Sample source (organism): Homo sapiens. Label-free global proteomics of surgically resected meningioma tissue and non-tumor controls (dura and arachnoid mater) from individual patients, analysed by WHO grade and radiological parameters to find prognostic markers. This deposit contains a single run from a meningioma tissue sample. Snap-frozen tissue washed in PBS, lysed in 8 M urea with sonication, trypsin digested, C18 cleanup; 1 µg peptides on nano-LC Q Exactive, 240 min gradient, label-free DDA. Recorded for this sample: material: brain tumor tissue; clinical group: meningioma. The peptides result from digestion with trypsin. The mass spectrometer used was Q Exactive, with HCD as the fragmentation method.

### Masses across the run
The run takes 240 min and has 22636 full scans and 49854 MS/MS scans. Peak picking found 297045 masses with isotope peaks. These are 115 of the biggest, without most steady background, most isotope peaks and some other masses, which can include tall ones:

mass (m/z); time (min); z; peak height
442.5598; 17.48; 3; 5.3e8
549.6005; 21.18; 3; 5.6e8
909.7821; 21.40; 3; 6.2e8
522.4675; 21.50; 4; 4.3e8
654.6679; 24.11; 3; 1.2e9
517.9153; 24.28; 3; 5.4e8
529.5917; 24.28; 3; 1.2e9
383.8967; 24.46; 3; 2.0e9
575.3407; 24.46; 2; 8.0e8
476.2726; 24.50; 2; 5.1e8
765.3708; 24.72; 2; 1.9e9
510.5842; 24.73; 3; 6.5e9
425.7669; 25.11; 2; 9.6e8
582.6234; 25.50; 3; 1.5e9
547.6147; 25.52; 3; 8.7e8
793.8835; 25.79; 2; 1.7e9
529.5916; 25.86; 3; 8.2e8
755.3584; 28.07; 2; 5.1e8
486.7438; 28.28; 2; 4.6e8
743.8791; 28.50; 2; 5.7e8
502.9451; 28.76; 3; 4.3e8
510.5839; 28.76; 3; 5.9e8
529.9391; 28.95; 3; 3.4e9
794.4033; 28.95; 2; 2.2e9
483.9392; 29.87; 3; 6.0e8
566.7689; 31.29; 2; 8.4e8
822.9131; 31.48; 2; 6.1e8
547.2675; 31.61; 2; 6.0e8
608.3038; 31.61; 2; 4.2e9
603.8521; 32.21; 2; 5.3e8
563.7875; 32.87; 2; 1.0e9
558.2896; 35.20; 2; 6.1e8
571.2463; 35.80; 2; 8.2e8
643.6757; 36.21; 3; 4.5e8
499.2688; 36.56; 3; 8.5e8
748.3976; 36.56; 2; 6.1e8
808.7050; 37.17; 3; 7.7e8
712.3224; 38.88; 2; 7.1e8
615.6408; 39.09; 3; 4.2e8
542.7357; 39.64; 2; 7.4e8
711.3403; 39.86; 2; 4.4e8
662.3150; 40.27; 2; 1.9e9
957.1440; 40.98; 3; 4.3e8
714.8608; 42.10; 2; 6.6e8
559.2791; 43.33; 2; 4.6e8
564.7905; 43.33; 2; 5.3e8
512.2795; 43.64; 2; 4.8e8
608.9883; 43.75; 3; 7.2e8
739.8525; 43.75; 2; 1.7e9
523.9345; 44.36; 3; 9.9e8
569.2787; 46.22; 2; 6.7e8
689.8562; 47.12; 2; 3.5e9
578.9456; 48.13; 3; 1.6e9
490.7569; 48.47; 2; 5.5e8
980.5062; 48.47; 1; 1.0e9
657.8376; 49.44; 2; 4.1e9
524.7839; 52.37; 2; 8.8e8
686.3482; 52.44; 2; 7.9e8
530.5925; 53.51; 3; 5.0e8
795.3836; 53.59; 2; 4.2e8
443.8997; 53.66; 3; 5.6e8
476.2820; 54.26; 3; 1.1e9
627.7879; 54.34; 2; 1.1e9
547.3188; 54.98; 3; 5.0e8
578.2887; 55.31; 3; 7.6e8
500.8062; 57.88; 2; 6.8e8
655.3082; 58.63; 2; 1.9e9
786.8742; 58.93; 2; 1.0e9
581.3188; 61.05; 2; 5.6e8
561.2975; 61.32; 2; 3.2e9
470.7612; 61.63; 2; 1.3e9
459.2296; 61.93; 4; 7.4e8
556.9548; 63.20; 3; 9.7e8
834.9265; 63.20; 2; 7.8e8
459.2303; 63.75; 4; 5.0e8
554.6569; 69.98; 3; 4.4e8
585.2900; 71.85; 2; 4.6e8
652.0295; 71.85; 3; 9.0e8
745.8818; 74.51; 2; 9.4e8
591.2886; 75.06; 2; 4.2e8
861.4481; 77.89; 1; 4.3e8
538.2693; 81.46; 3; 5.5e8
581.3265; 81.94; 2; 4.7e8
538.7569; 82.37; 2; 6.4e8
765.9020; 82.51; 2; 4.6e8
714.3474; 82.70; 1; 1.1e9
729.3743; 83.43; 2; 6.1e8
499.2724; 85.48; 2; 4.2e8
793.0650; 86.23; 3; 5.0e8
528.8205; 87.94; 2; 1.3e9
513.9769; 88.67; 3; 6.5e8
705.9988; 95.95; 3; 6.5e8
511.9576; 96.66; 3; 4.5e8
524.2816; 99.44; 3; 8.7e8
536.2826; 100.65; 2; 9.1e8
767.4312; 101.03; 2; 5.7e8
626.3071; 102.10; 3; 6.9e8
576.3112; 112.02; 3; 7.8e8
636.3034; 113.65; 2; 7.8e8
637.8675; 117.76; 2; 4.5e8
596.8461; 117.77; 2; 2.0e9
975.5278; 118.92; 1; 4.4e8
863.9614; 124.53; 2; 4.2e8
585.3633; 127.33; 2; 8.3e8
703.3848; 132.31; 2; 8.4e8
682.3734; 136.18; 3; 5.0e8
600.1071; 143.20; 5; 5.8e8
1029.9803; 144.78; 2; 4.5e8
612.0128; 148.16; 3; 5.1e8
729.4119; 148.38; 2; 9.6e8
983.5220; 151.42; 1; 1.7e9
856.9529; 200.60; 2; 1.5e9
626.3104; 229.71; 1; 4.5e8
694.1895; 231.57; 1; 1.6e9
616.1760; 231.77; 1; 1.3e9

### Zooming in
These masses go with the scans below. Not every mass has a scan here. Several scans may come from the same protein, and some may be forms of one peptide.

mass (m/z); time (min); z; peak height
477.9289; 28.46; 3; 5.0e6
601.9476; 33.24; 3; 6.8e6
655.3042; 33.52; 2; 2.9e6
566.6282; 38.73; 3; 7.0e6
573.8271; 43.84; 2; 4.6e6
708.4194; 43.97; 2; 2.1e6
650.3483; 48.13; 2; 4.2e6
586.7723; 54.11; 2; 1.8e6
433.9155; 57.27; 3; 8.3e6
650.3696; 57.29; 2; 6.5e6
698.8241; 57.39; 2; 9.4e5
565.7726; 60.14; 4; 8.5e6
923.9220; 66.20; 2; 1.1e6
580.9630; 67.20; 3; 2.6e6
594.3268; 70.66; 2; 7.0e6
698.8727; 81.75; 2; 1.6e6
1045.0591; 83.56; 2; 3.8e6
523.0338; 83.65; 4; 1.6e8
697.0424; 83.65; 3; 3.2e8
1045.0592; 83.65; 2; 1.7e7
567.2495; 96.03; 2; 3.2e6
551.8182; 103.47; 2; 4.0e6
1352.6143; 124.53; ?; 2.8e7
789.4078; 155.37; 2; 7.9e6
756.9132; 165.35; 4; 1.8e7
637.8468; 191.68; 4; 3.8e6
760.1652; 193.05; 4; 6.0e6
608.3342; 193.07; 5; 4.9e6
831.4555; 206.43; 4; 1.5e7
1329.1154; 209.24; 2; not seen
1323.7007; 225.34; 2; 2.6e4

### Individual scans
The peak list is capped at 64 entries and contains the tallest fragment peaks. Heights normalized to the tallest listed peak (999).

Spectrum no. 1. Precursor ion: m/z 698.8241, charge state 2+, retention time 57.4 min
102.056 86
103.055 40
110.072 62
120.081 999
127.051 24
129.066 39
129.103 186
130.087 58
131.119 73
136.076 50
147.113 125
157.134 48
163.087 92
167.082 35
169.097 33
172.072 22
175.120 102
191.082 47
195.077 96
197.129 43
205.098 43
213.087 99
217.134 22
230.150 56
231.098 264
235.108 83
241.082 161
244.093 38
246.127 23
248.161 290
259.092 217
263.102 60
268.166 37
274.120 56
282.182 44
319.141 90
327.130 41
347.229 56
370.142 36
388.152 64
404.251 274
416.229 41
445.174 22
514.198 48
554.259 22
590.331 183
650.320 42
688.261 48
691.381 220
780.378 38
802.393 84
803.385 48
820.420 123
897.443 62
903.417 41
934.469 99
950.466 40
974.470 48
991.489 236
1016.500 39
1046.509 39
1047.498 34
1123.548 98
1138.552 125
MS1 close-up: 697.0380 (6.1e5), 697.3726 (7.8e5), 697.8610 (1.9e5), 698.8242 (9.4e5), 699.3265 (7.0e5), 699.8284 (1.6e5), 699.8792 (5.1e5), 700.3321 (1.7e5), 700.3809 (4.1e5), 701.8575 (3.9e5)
Interpreted peaks:
147.113 y1
248.161 y2
347.229 y3
404.251 y4
590.331 y5
691.381 y6
820.420 y7
934.469 y8
991.489 y9
1138.552 y10
259.092 b2
129.103 y1-H2O
130.087 y1-NH3
230.150 y2-H2O
803.385 y7-NH3
974.470 y9-NH3
241.082 b2-H2O
388.152 b3-H2O
445.174 b4-H2O
688.261 b6-H2O
102.056 a1
231.098 a2
172.072 internal GN
205.098 internal FG
244.093 internal NE
319.141 internal FGN
120.081 Imm-F
Potential peptides:
1) EEFGNETWGVTK	99%

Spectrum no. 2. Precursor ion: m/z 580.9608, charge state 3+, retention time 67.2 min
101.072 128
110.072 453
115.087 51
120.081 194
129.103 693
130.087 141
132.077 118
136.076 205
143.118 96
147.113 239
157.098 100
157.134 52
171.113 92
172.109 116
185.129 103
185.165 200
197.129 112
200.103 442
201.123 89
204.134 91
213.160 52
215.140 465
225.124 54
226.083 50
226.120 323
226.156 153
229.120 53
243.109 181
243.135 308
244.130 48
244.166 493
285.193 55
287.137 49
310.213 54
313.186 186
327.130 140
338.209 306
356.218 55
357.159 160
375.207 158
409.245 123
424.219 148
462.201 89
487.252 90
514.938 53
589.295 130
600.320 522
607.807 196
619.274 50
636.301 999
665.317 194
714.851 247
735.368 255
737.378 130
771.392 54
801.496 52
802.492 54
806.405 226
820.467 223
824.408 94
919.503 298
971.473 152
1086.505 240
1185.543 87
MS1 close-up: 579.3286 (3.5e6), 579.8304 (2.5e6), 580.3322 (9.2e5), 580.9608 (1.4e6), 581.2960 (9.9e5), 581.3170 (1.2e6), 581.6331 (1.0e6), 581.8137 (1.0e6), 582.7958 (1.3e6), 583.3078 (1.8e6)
Interpreted peaks:
147.113 y1
244.166 y2
375.207 y3
600.320 y5
737.378 y6
824.408 y7
971.473 y8
1086.505 y9
607.807 y10++
665.317 y11++
714.851 y12++
771.392 y13++
200.103 b2
313.186 b3
129.103 y1-H2O
130.087 y1-NH3
226.156 y2-H2O
806.405 y7-H2O
172.109 a2
285.193 a3
357.159 internal PQM
101.072 Imm-Q
110.072 Imm-H
120.081 Imm-F
Potential peptides:
1) [Carbamyl]-GVIVDKDFSHPQMPK	85%
2) other	15%

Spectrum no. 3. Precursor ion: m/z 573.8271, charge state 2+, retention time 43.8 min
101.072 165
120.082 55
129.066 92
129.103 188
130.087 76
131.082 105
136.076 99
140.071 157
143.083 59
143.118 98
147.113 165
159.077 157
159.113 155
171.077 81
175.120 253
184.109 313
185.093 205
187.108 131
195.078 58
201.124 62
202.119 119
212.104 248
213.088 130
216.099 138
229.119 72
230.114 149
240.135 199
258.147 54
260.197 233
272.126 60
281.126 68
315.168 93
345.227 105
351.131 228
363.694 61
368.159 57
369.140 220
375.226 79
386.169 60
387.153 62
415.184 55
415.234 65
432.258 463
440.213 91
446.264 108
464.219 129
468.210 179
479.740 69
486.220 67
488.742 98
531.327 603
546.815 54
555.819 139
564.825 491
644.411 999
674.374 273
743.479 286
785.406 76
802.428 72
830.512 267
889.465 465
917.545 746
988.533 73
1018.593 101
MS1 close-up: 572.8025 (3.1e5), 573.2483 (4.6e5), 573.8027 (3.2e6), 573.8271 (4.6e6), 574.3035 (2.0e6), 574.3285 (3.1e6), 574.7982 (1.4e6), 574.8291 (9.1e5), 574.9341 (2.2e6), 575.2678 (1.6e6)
Interpreted peaks:
175.120 y1
345.227 y3
432.258 y4
531.327 y5
644.411 y6
743.479 y7
830.512 y8
917.545 y9
1018.593 y10
230.114 b2
802.428 b8
415.234 y4-NH3
212.104 b2-H2O
213.088 b2-NH3
386.169 b4-H2O
387.153 b4-NH3
486.220 b5-NH3
785.406 b8-NH3
101.072 a1
202.119 a2
564.825 precursor-H2O++
159.113 internal SV-CO
187.108 internal SV
240.135 internal SGL-H2O
258.147 internal SGL
Potential peptides:
1) QTSSVLVSGLR	99%

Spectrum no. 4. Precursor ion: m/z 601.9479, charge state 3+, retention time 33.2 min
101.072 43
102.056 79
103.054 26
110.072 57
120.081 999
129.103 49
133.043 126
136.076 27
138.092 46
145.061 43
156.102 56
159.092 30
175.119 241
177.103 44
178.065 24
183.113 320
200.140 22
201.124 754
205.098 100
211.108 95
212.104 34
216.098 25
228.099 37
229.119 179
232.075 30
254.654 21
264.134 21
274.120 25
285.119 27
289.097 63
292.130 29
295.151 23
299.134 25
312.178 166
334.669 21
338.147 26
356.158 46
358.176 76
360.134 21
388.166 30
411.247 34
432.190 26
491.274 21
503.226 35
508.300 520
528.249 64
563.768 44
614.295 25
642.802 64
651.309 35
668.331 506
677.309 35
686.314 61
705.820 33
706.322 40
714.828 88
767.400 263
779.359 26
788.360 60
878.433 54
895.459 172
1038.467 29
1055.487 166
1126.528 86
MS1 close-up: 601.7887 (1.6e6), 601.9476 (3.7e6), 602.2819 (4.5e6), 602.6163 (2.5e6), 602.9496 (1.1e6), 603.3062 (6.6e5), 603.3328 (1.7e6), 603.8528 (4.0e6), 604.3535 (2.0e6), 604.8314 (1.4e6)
Interpreted peaks:
175.119 y1
312.178 y2
411.247 y3
508.300 y4
254.654 y4++
668.331 y5
334.669 y5++
767.400 y6
895.459 y7
1055.487 y8
528.249 y8++
1126.528 y9
563.768 y9++
614.295 y10++
642.802 y11++
686.314 y12++
714.828 y13++
788.360 y14++
229.119 b2
295.151 y2-NH3
491.274 y4-NH3
651.309 y5-NH3
878.433 y7-NH3
1038.467 y8-NH3
677.309 y12-H2O++
705.820 y13-H2O++
706.322 y13-NH3++
779.359 y14-H2O++
211.108 b2-H2O
358.176 b3-H2O
102.056 a1
201.124 a2
145.061 internal GS
177.103 internal FG-CO
205.098 internal FG
232.075 internal AC[Carbamidomethyl]
274.120 internal FGS-H2O
289.097 internal C[Carbamidomethyl]Q
292.130 internal FGS
360.134 internal AC[Carbamidomethyl]Q
388.166 internal C[Carbamidomethyl]QV
101.072 Imm-Q
110.072 Imm-H
120.081 Imm-F
133.043 Imm-C(cam)
Potential peptides:
1) EVFGSGTAC[Carbamidomethyl]QVC[Carbamidomethyl]PVHR	99%

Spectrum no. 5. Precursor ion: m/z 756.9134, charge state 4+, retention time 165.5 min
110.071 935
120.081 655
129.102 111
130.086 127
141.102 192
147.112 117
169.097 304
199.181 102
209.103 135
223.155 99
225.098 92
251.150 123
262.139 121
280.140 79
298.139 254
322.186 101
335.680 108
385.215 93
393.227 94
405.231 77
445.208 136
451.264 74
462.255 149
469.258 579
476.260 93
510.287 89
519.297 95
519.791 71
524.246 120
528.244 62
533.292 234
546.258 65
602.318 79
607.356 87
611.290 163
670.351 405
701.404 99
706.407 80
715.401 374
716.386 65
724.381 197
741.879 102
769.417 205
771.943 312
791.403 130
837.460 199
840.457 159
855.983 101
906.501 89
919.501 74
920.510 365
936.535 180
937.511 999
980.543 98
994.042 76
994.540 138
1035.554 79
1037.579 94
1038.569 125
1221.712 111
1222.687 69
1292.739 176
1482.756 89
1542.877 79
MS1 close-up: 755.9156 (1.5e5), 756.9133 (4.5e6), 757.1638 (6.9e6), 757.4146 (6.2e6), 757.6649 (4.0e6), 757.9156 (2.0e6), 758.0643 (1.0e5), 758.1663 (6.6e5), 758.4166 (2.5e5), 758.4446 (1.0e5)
Interpreted peaks:
147.112 y1
262.139 y2
462.255 y4
533.292 y5
670.351 y6
335.680 y6++
769.417 y7
385.215 y7++
840.457 y8
937.511 y9
469.258 y9++
1482.756 y14
741.879 y14++
994.540 y19++
451.264 b4
611.290 b5
724.381 b6
837.460 b7
936.535 b8
1037.579 b9
519.297 b9++
1221.712 b11
1292.739 b12
715.401 b13++
1542.877 b14
771.943 b14++
855.983 b16++
920.510 b17++
994.042 b18++
129.102 y1-H2O
130.086 y1-NH3
919.501 y9-H2O
510.287 b9-H2O++
1035.554 b19-H2O++
199.181 a2
141.102 internal PA-CO
169.097 internal PA
209.103 internal AH
223.155 internal HL-CO
225.098 internal SH
251.150 internal HL
280.140 internal AAH
298.139 internal PAE
322.186 internal AHL
393.227 internal LAAH
445.208 internal PAEF
476.260 internal PAVHA
546.258 internal PAEFT
110.071 Imm-H
120.081 Imm-F
Potential peptides:
1) LLSHC[Carbamidomethyl]LLVTLAAHLPAEFTPAVHASLDK	99%

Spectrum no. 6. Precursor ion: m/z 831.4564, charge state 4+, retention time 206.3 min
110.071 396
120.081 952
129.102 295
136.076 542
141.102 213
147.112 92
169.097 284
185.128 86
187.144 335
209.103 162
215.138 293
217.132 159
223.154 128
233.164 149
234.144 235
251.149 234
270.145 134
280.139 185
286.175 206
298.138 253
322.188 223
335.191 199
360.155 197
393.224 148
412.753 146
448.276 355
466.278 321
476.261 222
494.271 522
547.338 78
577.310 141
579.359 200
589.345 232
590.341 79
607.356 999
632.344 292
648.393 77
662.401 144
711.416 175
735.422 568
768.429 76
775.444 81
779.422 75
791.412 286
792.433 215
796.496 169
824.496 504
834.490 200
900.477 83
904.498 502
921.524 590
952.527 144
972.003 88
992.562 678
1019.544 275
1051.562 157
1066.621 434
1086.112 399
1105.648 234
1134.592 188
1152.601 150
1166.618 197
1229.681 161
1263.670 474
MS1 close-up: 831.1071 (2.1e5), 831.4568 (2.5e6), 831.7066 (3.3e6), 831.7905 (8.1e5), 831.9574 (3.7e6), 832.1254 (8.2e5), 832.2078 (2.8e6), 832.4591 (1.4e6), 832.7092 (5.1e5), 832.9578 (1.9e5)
Interpreted peaks:
147.112 y1
234.144 y2
335.191 y3
448.276 y4
547.338 y5
648.393 y6
735.422 y7
834.490 y8
921.524 y9
992.562 y10
1105.648 y11
952.527 y18++
1086.112 y21++
215.138 b2
286.175 b3
494.271 b5
607.356 b6
775.444 b8
904.498 b9
1051.562 b10
1152.601 b11
972.003 b19++
129.102 y1-H2O
476.261 b5-H2O
589.345 b6-H2O
1134.592 b11-H2O
187.144 a2
466.278 a5
579.359 a6
141.102 internal PA-CO
169.097 internal PA
185.128 internal LA
209.103 internal AH
223.154 internal HL-CO
251.149 internal HL
270.145 internal TPA
280.139 internal AAH
298.138 internal PAE
322.188 internal AHL
393.224 internal LAAH
110.071 Imm-H
120.081 Imm-F
Potential peptides:
1) TLAAHLPAEFTPAVHASLDKFLASVSTVLTSK	99%

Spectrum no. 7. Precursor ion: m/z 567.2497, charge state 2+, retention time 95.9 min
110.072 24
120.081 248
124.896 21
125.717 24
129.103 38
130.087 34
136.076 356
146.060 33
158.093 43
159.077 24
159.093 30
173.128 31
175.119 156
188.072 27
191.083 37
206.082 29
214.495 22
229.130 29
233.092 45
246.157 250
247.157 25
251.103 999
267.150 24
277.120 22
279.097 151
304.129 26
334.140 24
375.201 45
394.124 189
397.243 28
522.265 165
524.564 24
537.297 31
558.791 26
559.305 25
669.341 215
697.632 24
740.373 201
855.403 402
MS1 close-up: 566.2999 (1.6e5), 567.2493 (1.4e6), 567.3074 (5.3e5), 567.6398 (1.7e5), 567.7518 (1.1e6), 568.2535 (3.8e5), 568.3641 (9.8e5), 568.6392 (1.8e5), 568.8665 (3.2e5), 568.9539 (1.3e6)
Interpreted peaks:
175.119 y1
740.373 y6
855.403 y7
279.097 b2
394.124 b3
158.093 y1-NH3
251.103 a2
159.077 internal GT
120.081 Imm-F
136.076 Imm-Y
Potential peptides:
1) YDDGTFYPR	75%
2) other	25%

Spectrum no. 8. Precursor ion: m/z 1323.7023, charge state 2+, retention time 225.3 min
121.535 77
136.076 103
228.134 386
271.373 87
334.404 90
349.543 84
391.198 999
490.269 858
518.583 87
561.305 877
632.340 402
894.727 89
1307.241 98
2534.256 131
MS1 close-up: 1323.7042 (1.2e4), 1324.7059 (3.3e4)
Interpreted peaks:
228.134 b2
391.198 b3
490.269 b4
561.305 b5
632.340 b6
136.076 Imm-Y
Potential peptides:
1) [Carbamyl]-LAYVAAGDLAPINAFIGGLAAQEVMK	40%
2) other	60%

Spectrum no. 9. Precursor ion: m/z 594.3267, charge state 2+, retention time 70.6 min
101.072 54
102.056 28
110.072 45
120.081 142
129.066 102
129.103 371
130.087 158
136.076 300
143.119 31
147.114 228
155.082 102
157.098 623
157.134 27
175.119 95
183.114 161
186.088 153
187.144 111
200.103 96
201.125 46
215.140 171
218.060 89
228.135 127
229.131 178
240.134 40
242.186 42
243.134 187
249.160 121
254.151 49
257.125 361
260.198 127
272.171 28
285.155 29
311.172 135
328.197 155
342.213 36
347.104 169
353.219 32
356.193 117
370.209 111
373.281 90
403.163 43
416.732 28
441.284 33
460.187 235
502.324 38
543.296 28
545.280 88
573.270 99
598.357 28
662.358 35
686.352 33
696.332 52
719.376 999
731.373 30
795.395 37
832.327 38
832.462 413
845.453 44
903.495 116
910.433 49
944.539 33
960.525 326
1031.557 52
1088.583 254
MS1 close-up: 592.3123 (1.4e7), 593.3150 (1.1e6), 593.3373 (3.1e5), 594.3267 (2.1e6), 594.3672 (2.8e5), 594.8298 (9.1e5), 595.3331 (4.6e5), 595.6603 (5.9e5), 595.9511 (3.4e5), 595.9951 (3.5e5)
Interpreted peaks:
147.114 y1
260.198 y2
373.281 y3
502.324 y4
662.358 y5
719.376 y6
832.462 y7
416.732 y7++
903.495 y8
960.525 y9
1031.557 y10
1088.583 y11
157.098 b2
228.135 b3
285.155 b4
356.193 b5
130.087 y1-NH3
242.186 y2-H2O
129.103 a2
328.197 a5
101.072 internal GA-CO
129.066 internal GA
186.088 internal GAG
200.103 internal AGA
215.140 internal EL-CO
218.060 internal GC[Carbamidomethyl]
243.134 internal EL
257.125 internal GAGA
347.104 internal GC[Carbamidomethyl]E
403.163 internal C[Carbamidomethyl]EL
460.187 internal IGC[Carbamidomethyl]E
102.056 Imm-E
Potential peptides:
1) VGAGAIGC[Carbamidomethyl]ELLK	99%

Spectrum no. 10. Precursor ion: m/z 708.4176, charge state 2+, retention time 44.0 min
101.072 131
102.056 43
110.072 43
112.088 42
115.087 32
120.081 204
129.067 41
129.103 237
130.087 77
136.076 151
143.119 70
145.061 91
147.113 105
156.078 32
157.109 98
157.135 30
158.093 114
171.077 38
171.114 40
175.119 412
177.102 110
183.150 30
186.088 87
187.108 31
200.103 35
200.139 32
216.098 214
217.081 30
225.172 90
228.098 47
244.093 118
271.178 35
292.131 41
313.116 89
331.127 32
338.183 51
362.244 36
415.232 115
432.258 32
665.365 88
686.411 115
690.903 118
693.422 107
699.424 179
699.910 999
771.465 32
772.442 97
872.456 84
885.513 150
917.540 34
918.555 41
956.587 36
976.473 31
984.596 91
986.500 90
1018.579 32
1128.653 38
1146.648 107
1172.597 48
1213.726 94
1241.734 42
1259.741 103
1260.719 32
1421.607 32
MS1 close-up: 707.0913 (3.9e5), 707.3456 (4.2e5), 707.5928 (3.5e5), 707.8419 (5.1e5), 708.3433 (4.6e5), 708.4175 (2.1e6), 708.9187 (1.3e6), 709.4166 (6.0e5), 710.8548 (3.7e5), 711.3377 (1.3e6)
Relative to scan 3, this peptide measures about 269.18 Da heavier. Shared peaks include that scan's y1, y4, y9 and y10.
Interpreted peaks:
175.119 y1
432.258 y4
917.540 y9
1018.579 y10
1146.648 y11
1259.741 y12
772.442 b7
885.513 b8
984.596 b9
1128.653 b11
1241.734 b12
157.109 y1-H2O
158.093 y1-NH3
271.178 y2-NH3
415.232 y4-NH3
956.587 a9
1213.726 a12
699.424 precursor-H2O++
699.910 precursor-NH3++
143.119 internal GL-CO
145.061 internal SG
171.114 internal GL
187.108 internal SV
101.072 Imm-Q
112.088 Imm-R-NH3
Potential peptides:
1) RLQTSSVLVSGLR	99%

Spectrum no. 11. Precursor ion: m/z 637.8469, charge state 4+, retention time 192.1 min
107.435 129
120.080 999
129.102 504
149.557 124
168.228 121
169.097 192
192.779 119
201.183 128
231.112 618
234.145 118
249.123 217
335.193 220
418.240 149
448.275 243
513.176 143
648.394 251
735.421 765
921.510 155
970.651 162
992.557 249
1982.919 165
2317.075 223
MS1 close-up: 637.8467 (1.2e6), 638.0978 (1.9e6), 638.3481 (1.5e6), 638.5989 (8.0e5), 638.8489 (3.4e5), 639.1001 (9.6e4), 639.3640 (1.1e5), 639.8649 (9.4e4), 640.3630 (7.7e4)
Relative to scan 6, this peptide measures about 774.44 Da lighter. The peaks in common include scan 6's y2, y3, y4, y6, y7, y9 and y10.
Interpreted peaks:
234.145 y2
335.193 y3
448.275 y4
648.394 y6
735.421 y7
921.510 y9
992.557 y10
129.102 y1-H2O
249.123 a2
169.097 internal PA
120.080 Imm-F
Potential peptides:
1) EFTPAVHASLDKFLASVSTVLTSK	90%

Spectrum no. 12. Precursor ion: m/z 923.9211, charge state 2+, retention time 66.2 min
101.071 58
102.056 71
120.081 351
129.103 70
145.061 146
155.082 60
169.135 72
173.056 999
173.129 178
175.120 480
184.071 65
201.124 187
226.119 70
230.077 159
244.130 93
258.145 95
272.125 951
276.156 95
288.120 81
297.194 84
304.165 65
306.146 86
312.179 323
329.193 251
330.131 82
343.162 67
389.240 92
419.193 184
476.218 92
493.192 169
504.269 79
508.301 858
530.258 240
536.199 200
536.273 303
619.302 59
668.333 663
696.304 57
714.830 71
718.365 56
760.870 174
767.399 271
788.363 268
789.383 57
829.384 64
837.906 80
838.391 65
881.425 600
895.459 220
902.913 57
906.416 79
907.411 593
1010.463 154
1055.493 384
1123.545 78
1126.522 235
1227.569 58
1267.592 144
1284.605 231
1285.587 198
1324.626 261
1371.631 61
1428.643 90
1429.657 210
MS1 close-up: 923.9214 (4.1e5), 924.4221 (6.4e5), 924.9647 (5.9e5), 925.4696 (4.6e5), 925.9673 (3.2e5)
Relative to scan 4, this peptide measures about 43.01 Da heavier. Recurring here: scan 4's y4, y5, y6, y7, y8, y9, y13++ and y14++. Moved by the same mass: scan 4's b2 to 272.125.
Interpreted peaks:
175.120 y1
312.179 y2
508.301 y4
668.333 y5
767.399 y6
895.459 y7
1055.493 y8
1126.522 y9
1227.569 y10
1284.605 y11
1371.631 y12
1428.643 y13
714.830 y13++
788.363 y14++
837.906 y15++
173.056 b1
272.125 b2
419.193 b3
476.218 b4
829.384 y15-NH3++
145.061 a1
244.130 a2
304.165 internal VFG
101.071 Imm-Q
102.056 Imm-E
120.081 Imm-F
Potential peptides:
1) [Carbamyl]-EVFGSGTAC[Carbamidomethyl]QVC[Carbamidomethyl]PVHR	90%

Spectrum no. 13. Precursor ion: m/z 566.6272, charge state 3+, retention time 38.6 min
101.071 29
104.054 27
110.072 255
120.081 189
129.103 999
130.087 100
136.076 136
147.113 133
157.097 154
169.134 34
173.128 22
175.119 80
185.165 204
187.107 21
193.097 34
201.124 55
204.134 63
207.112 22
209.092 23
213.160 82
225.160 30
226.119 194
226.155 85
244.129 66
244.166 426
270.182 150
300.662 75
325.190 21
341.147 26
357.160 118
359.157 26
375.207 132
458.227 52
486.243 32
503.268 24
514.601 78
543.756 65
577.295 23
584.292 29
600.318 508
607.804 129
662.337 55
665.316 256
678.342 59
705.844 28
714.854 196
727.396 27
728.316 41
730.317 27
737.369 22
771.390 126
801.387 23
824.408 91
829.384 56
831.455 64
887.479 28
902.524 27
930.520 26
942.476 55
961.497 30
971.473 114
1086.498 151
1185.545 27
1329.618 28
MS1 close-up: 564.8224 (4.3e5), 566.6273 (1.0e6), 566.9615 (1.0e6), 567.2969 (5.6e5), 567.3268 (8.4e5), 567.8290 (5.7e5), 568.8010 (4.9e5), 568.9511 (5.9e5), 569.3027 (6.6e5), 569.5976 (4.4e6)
Relative to scan 2, the neutral mass is about 43.00 Da lighter. Shared peaks include that scan's y6, y7, y8, y9, y10++, y11++, y12++ and y13++. Moved by the same mass: that scan's b2 to 157.097, b3 to 270.182.
Interpreted peaks:
147.113 y1
244.166 y2
375.207 y3
503.268 y4
600.318 y5
300.662 y5++
737.369 y6
824.408 y7
971.473 y8
486.243 y8++
1086.498 y9
543.756 y9++
607.804 y10++
1329.618 y11
665.316 y11++
714.854 y12++
771.390 y13++
514.601 y13+++
157.097 b2
270.182 b3
727.396 b7
961.497 b9
662.337 b12++
130.087 y1-NH3
226.155 y2-H2O
705.844 y12-H2O++
129.103 a2
185.165 internal VI-CO
213.160 internal VI
226.119 internal PQ
244.129 internal DK
357.160 internal PQM
359.157 internal DKD
458.227 internal VDKD
101.071 Imm-Q
104.054 Imm-M
110.072 Imm-H
120.081 Imm-F
Potential peptides:
1) GVIVDKDFSHPQMPK	99%

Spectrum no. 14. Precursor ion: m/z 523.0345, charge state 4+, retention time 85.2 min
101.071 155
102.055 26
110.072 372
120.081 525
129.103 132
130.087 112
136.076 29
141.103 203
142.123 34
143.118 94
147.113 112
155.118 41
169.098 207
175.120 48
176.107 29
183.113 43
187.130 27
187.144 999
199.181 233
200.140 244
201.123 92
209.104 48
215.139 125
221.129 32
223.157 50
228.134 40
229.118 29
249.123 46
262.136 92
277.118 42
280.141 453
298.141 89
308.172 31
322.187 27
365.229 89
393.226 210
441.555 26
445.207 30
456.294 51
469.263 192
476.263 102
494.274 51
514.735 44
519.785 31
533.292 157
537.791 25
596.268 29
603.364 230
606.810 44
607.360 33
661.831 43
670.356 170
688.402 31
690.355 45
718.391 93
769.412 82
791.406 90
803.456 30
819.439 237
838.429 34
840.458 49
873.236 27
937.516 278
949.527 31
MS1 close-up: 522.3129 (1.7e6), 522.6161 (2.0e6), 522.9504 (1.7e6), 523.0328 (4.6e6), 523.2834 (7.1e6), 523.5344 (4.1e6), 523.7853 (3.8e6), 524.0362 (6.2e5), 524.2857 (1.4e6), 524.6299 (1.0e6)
Compared with scan 5, the neutral mass is about 935.52 Da lighter. The peaks in common include scan 5's y1, y2, y5, y6, y7, y8, y9 and y9++. Shifted by that mass: scan 5's b14 to 607.360 (b6 here).
Interpreted peaks:
147.113 y1
262.136 y2
533.292 y5
670.356 y6
769.412 y7
840.458 y8
937.516 y9
469.263 y9++
519.785 y10++
215.139 b2
494.274 b5
607.360 b6
129.103 y1-H2O
130.087 y1-NH3
476.263 b5-H2O
187.144 a2
141.103 internal PA-CO
169.098 internal PA
183.113 internal SL-H2O
201.123 internal SL
209.104 internal AH
221.129 internal FT-CO
229.118 internal LD
249.123 internal FT
277.118 internal EF
280.141 internal AAH
298.141 internal PAE
308.172 internal AVH
322.187 internal AHL
393.226 internal LAAH
445.207 internal PAEF
102.055 Imm-E
110.072 Imm-H
120.081 Imm-F
Potential peptides:
1) TLAAHLPAEFTPAVHASLDK	99%

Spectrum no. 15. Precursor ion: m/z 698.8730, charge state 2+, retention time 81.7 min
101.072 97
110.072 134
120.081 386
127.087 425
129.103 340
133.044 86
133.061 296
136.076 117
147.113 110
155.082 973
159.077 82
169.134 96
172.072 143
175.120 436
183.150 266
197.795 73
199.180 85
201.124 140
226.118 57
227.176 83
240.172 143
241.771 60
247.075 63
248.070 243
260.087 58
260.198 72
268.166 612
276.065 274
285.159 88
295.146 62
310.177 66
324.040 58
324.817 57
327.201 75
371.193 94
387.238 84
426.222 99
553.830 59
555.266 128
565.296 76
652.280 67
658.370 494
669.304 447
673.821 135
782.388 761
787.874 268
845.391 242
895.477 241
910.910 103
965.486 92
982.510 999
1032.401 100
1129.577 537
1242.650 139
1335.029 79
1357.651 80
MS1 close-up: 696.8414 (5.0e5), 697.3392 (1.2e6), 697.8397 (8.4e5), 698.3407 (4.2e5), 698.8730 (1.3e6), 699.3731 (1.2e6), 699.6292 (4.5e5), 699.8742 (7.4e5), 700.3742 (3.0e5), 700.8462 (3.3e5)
Interpreted peaks:
175.120 y1
426.222 y3
555.266 y4
669.304 y5
782.388 y6
895.477 y7
982.510 y8
1129.577 y9
565.296 y9++
1242.650 y10
155.082 b2
268.166 b3
652.280 y5-NH3
965.486 y8-NH3
127.087 a2
240.172 a3
199.180 internal LL-CO
201.124 internal SL
227.176 internal LL
110.072 Imm-H
120.081 Imm-F
Potential peptides:
1) GPLFSLLNENHR	99%

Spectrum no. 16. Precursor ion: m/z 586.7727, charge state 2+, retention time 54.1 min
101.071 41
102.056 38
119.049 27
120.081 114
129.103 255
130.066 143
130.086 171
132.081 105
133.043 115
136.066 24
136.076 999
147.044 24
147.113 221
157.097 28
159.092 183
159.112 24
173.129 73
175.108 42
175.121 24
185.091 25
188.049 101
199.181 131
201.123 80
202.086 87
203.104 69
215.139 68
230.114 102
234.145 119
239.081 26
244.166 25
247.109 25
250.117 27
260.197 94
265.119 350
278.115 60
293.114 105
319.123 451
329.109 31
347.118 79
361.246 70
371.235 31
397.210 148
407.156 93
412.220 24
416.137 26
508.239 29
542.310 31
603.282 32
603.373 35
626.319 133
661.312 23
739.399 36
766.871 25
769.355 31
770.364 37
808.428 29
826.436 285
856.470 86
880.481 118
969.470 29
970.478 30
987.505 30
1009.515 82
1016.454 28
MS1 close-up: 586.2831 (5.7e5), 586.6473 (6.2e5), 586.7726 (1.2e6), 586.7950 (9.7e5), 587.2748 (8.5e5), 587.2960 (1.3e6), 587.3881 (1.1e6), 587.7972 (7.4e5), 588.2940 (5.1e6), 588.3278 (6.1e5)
Interpreted peaks:
147.113 y1
234.145 y2
397.210 y3
626.319 y5
739.399 y6
826.436 y7
347.118 b2
129.103 y1-H2O
130.086 y1-NH3
508.239 y4-NH3
808.428 y7-H2O
329.109 b2-H2O
416.137 b3-H2O
133.043 a1
319.123 a2
173.129 internal SL-CO
201.123 internal SL
215.139 internal LT
230.114 internal TQ
101.071 Imm-Q
136.076 Imm-Y
159.092 Imm-W
Potential peptides:
1) C[Carbamidomethyl]WSLTQYSK	99%

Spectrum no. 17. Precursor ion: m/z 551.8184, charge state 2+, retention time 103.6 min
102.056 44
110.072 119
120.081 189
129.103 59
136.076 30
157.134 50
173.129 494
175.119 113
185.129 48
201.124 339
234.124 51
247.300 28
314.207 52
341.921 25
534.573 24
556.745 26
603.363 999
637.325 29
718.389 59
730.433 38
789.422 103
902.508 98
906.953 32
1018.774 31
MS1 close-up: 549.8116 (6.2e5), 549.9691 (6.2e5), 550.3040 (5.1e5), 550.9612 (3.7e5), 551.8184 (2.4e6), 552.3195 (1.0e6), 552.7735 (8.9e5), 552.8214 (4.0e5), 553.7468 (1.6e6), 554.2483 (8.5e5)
Interpreted peaks:
175.119 y1
603.363 y5
718.389 y6
789.422 y7
902.508 y8
201.124 b2
314.207 b3
173.129 a2
157.134 internal LA-CO
185.129 internal LA
120.081 Imm-F
Potential peptides:
1) SLLADPAFIR	99%

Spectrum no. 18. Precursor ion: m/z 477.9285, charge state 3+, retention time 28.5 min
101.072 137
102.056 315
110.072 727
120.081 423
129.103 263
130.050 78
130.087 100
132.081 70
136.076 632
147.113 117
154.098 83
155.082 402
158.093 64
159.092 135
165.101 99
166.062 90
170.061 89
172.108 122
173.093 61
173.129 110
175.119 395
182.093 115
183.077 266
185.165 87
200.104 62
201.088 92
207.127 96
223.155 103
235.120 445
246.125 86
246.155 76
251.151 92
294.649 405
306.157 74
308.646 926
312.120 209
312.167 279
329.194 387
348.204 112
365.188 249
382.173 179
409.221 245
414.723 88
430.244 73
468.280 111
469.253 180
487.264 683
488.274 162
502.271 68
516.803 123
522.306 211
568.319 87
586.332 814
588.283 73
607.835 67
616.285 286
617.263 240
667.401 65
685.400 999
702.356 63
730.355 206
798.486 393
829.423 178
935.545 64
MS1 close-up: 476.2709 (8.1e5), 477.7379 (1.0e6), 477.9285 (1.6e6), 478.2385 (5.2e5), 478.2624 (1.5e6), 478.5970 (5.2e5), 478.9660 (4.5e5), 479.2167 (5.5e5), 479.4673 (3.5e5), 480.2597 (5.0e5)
Interpreted peaks:
175.119 y1
329.194 y3
165.101 y3++
430.244 y4
487.264 y5
586.332 y6
685.400 y7
798.486 y8
935.545 y9
468.280 y9++
516.803 y10++
200.104 b2
158.093 y1-NH3
312.167 y3-NH3
469.253 y5-H2O
568.319 y6-H2O
607.835 y12-H2O++
182.093 b2-H2O
183.077 b2-NH3
312.120 b3-NH3
382.173 b4-H2O
616.285 b6-H2O
308.646 b6-H2O++
730.355 b7-NH3
365.188 b7-H2O++
829.423 b8-NH3
414.723 b8-H2O++
101.072 a1
172.108 a2
155.082 internal PG
173.093 internal AE-CO
201.088 internal AE
223.155 internal HI-CO
235.120 internal PH
251.151 internal HI
306.157 internal APH
348.204 internal PHI
102.056 Imm-E
110.072 Imm-H
Potential peptides:
1) QAEAPHIVVGTPGR	99%

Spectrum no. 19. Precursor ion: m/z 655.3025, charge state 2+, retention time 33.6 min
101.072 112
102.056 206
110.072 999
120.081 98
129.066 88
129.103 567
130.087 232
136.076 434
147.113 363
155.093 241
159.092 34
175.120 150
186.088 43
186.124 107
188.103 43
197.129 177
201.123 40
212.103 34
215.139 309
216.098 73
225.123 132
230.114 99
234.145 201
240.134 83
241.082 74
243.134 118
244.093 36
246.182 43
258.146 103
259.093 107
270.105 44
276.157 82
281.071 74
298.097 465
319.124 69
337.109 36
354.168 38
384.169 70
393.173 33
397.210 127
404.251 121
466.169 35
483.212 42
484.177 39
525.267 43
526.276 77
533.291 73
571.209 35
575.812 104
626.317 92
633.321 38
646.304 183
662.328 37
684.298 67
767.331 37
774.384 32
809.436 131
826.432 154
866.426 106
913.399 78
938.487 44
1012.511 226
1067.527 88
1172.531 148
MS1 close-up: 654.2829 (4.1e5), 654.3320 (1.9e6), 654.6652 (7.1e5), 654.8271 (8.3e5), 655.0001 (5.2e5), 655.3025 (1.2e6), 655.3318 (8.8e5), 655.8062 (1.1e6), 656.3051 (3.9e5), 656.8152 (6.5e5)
Against scan 16, the neutral mass is about 137.06 Da heavier. Recurring here: scan 16's y1, y2, y3, y5 and y7. Moved by the same mass: scan 16's b2 to 484.177 (b3 here).
Interpreted peaks:
147.113 y1
234.145 y2
397.210 y3
525.267 y4
626.317 y5
826.432 y7
1012.511 y8
1172.531 y9
298.097 b2
484.177 b3
571.209 b4
684.298 b5
393.173 b6++
913.399 b7
129.103 y1-H2O
130.087 y1-NH3
466.169 b3-H2O
767.331 b6-H2O
384.169 b6-H2O++
270.105 a2
646.304 precursor-H2O++
197.129 internal LT-H2O
201.123 internal SL
212.103 internal TQ-H2O
215.139 internal LT
230.114 internal TQ
101.072 Imm-Q
110.072 Imm-H
136.076 Imm-Y
159.092 Imm-W
Potential peptides:
1) HC[Carbamidomethyl]WSLTQYSK	99%

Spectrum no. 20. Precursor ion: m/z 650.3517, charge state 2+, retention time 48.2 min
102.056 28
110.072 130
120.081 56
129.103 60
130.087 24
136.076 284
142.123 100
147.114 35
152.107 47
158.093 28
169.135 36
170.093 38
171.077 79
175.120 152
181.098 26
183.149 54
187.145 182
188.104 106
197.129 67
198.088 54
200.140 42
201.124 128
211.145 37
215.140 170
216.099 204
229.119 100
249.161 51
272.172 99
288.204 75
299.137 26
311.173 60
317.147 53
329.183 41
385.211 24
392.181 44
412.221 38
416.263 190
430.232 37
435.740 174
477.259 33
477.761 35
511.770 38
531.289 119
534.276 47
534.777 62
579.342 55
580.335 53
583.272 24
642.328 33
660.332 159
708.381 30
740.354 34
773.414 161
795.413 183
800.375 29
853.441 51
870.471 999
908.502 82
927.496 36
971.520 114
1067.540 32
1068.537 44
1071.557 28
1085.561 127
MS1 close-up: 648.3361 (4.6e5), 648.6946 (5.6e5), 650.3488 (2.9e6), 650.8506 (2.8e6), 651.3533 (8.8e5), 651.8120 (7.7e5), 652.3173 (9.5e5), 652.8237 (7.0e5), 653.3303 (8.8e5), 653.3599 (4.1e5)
Interpreted peaks:
175.120 y1
288.204 y2
416.263 y3
531.289 y4
660.332 y5
773.414 y6
870.471 y7
435.740 y7++
971.520 y8
1085.561 y9
215.140 b2
329.183 b3
430.232 b4
158.093 y1-NH3
642.328 y5-H2O
853.441 y7-NH3
477.259 y8-H2O++
1068.537 y9-NH3
534.276 y9-H2O++
534.777 y9-NH3++
197.129 b2-H2O
311.173 b3-H2O
412.221 b4-H2O
187.145 a2
183.149 internal PL-CO
188.104 internal TN-CO
198.088 internal TN-H2O
211.145 internal PL
216.099 internal TN
299.137 internal TNT-H2O
317.147 internal TNT
583.272 internal PLEDQ
102.056 Imm-E
477.761 y8-H2O++ isotope
Potential peptides:
1) LTNTPLEDQLR	99%

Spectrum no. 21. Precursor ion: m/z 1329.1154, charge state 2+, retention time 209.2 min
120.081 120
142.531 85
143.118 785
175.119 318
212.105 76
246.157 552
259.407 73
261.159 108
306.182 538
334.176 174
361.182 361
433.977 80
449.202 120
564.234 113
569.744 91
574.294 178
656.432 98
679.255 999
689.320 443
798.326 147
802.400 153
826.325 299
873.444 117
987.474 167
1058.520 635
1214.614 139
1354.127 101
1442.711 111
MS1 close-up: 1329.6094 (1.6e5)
Interpreted peaks:
175.119 y1
246.157 y2
361.182 y3
574.294 y5
689.320 y6
802.400 y7
873.444 y8
987.474 y9
1058.520 y10
1214.614 y12
1442.711 y14
334.176 b2
449.202 b3
564.234 b4
679.255 b5
826.325 b6
143.118 a1
306.182 a2
798.326 a6
120.081 Imm-F
Potential peptides:
1) [Carbamidomethyl]-IYDDDFFQNLDGVANALDNVDAR	75%
2) other	25%

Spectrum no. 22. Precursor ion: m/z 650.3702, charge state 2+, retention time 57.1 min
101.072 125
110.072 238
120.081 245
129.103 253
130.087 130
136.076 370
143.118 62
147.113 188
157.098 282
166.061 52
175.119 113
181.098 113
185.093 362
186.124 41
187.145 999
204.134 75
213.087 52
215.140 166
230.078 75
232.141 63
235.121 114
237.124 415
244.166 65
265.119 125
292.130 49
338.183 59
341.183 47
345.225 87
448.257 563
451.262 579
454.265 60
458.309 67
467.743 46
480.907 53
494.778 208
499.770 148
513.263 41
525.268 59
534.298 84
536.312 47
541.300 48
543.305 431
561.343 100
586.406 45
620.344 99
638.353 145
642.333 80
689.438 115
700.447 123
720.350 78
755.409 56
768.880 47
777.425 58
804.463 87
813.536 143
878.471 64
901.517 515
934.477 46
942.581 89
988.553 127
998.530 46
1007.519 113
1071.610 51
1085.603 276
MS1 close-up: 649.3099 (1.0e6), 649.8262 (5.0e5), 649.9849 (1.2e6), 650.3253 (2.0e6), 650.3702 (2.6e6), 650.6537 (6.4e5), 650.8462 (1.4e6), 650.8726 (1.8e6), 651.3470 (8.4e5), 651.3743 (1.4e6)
Interpreted peaks:
147.113 y1
448.257 y4
561.343 y5
689.438 y6
345.225 y6++
804.463 y7
901.517 y8
451.262 y8++
988.553 y9
494.778 y9++
1085.603 y10
543.305 y10++
215.140 b2
129.103 y1-H2O
130.087 y1-NH3
534.298 y10-H2O++
187.145 a2
157.098 internal PS-CO
185.093 internal PS
213.087 internal PD
341.183 internal PDK
454.265 internal PDKL
525.268 internal PSPDK
638.353 internal PSPDKL
120.081 Imm-F
Potential peptides:
1) TLPSPDKLPGFK	98%

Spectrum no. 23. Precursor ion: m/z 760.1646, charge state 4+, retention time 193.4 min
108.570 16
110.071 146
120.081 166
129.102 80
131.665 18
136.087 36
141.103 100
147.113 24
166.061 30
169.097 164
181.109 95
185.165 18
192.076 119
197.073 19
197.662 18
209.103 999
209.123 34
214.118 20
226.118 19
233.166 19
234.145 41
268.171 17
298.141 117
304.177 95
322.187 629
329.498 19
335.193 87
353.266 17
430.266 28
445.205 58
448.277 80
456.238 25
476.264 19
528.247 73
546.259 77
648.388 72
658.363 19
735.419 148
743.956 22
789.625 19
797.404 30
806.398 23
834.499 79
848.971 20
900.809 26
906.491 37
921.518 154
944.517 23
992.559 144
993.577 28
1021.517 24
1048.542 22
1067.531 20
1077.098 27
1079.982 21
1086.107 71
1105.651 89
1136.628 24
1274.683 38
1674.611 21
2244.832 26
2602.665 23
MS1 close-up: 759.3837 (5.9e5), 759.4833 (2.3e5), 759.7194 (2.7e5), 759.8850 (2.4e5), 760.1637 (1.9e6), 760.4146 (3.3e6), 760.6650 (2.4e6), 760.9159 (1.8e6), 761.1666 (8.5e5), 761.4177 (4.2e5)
Compared with scan 6, this peptide measures about 285.17 Da lighter. Shared peaks include that scan's y4, y6, y7, y8, y9, y10, y11 and y21++. Shifted by that mass: that scan's b5 to 209.103 (b2 here), b6 to 322.187 (b3 here).
Interpreted peaks:
147.113 y1
234.145 y2
335.193 y3
448.277 y4
648.388 y6
735.419 y7
834.499 y8
921.518 y9
992.559 y10
1105.651 y11
1086.107 y21++
1136.628 y22++
1274.683 y24++
209.103 b2
322.187 b3
129.102 y1-H2O
108.570 y2-H2O++
430.266 y4-H2O
1077.098 y21-H2O++
304.177 b3-H2O
181.109 a2
141.103 internal PA-CO
169.097 internal PA
298.141 internal PAE
445.205 internal PAEF
476.264 internal PAVHA
546.259 internal PAEFT
110.071 Imm-H
120.081 Imm-F
Potential peptides:
1) AHLPAEFTPAVHASLDKFLASVSTVLTSK	99%

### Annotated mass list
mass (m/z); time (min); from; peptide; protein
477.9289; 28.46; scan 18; QAEAPHIVVGTPGR; EIF4A2
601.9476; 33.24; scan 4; EVFGSGTAC[Carbamidomethyl]QVC[Carbamidomethyl]PVHR; BCAT2
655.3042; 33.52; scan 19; HC[Carbamidomethyl]WSLTQYSK; GYG1
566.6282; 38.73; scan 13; GVIVDKDFSHPQMPK; CCT5
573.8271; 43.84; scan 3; QTSSVLVSGLR; UBA1
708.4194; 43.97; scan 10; RLQTSSVLVSGLR; UBA1
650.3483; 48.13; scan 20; LTNTPLEDQLR; UBA1
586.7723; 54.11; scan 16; C[Carbamidomethyl]WSLTQYSK; GYG1
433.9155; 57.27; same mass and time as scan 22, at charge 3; TLPSPDKLPGFK; UBA1
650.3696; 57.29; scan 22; TLPSPDKLPGFK; UBA1
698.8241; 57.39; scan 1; EEFGNETWGVTK; CALR
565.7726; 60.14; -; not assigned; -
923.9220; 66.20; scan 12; [Carbamyl]-EVFGSGTAC[Carbamidomethyl]QVC[Carbamidomethyl]PVHR; BCAT2
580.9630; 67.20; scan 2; [Carbamyl]-GVIVDKDFSHPQMPK; CCT5
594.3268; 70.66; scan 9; VGAGAIGC[Carbamidomethyl]ELLK; UBA1 (or a close relative)
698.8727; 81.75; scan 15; GPLFSLLNENHR; PSMD5
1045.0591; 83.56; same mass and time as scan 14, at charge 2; TLAAHLPAEFTPAVHASLDK; HBA1 (or a close relative)
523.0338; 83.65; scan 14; TLAAHLPAEFTPAVHASLDK; HBA1 (or a close relative)
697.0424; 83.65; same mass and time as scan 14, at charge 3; TLAAHLPAEFTPAVHASLDK; HBA1 (or a close relative)
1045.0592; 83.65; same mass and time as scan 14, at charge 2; TLAAHLPAEFTPAVHASLDK; HBA1 (or a close relative)
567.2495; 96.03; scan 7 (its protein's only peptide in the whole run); YDDGTFYPR (uncertain); PREX2, if the peptide is right (rests on one peptide)
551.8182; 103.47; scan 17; SLLADPAFIR; BCAT2
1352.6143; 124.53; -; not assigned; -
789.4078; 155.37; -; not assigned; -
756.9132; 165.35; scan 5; LLSHC[Carbamidomethyl]LLVTLAAHLPAEFTPAVHASLDK; HBA1 (or a close relative)
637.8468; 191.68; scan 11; EFTPAVHASLDKFLASVSTVLTSK; HBA1 (or a close relative)
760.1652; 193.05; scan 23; AHLPAEFTPAVHASLDKFLASVSTVLTSK; HBA1 (or a close relative)
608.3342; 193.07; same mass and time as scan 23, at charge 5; AHLPAEFTPAVHASLDKFLASVSTVLTSK; HBA1 (or a close relative)
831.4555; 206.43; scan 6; TLAAHLPAEFTPAVHASLDKFLASVSTVLTSK; HBA1 (or a close relative)
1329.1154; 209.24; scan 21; [Carbamidomethyl]-IYDDDFFQNLDGVANALDNVDAR (uncertain); UBA1, if the peptide is right
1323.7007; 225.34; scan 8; [Carbamyl]-LAYVAAGDLAPINAFIGGLAAQEVMK (only a guess); UBA1, if the peptide is right

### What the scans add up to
- Scans 3, 9, 10, 20 and 22: 5 peptides of Ubiquitin-like modifier-activating enzyme 1 (UBA1, P22314). These scans cover residues 69-81, 164-174, 474-485 and 832-843 of its 1058 residues. 1 of the peptides could also come from a close relative. Scans 8 and 21 may belong here too.
- Scans 4, 12 and 17: 2 peptides of Branched-chain-amino-acid aminotransferase, mitochondrial (BCAT2, O15382). These scans cover residues 210-219 and 334-349 of its 392 residues.
- Scans 5, 6, 11, 14 and 23: 5 peptides of Hemoglobin subunit alpha (HBA1, P69905). These scans cover residues 101-140 of its 142 residues.
- Scans 16 and 19: 2 peptides of Glycogenin-1 (GYG1, P46976). These scans cover residues 88-97 of its 350 residues.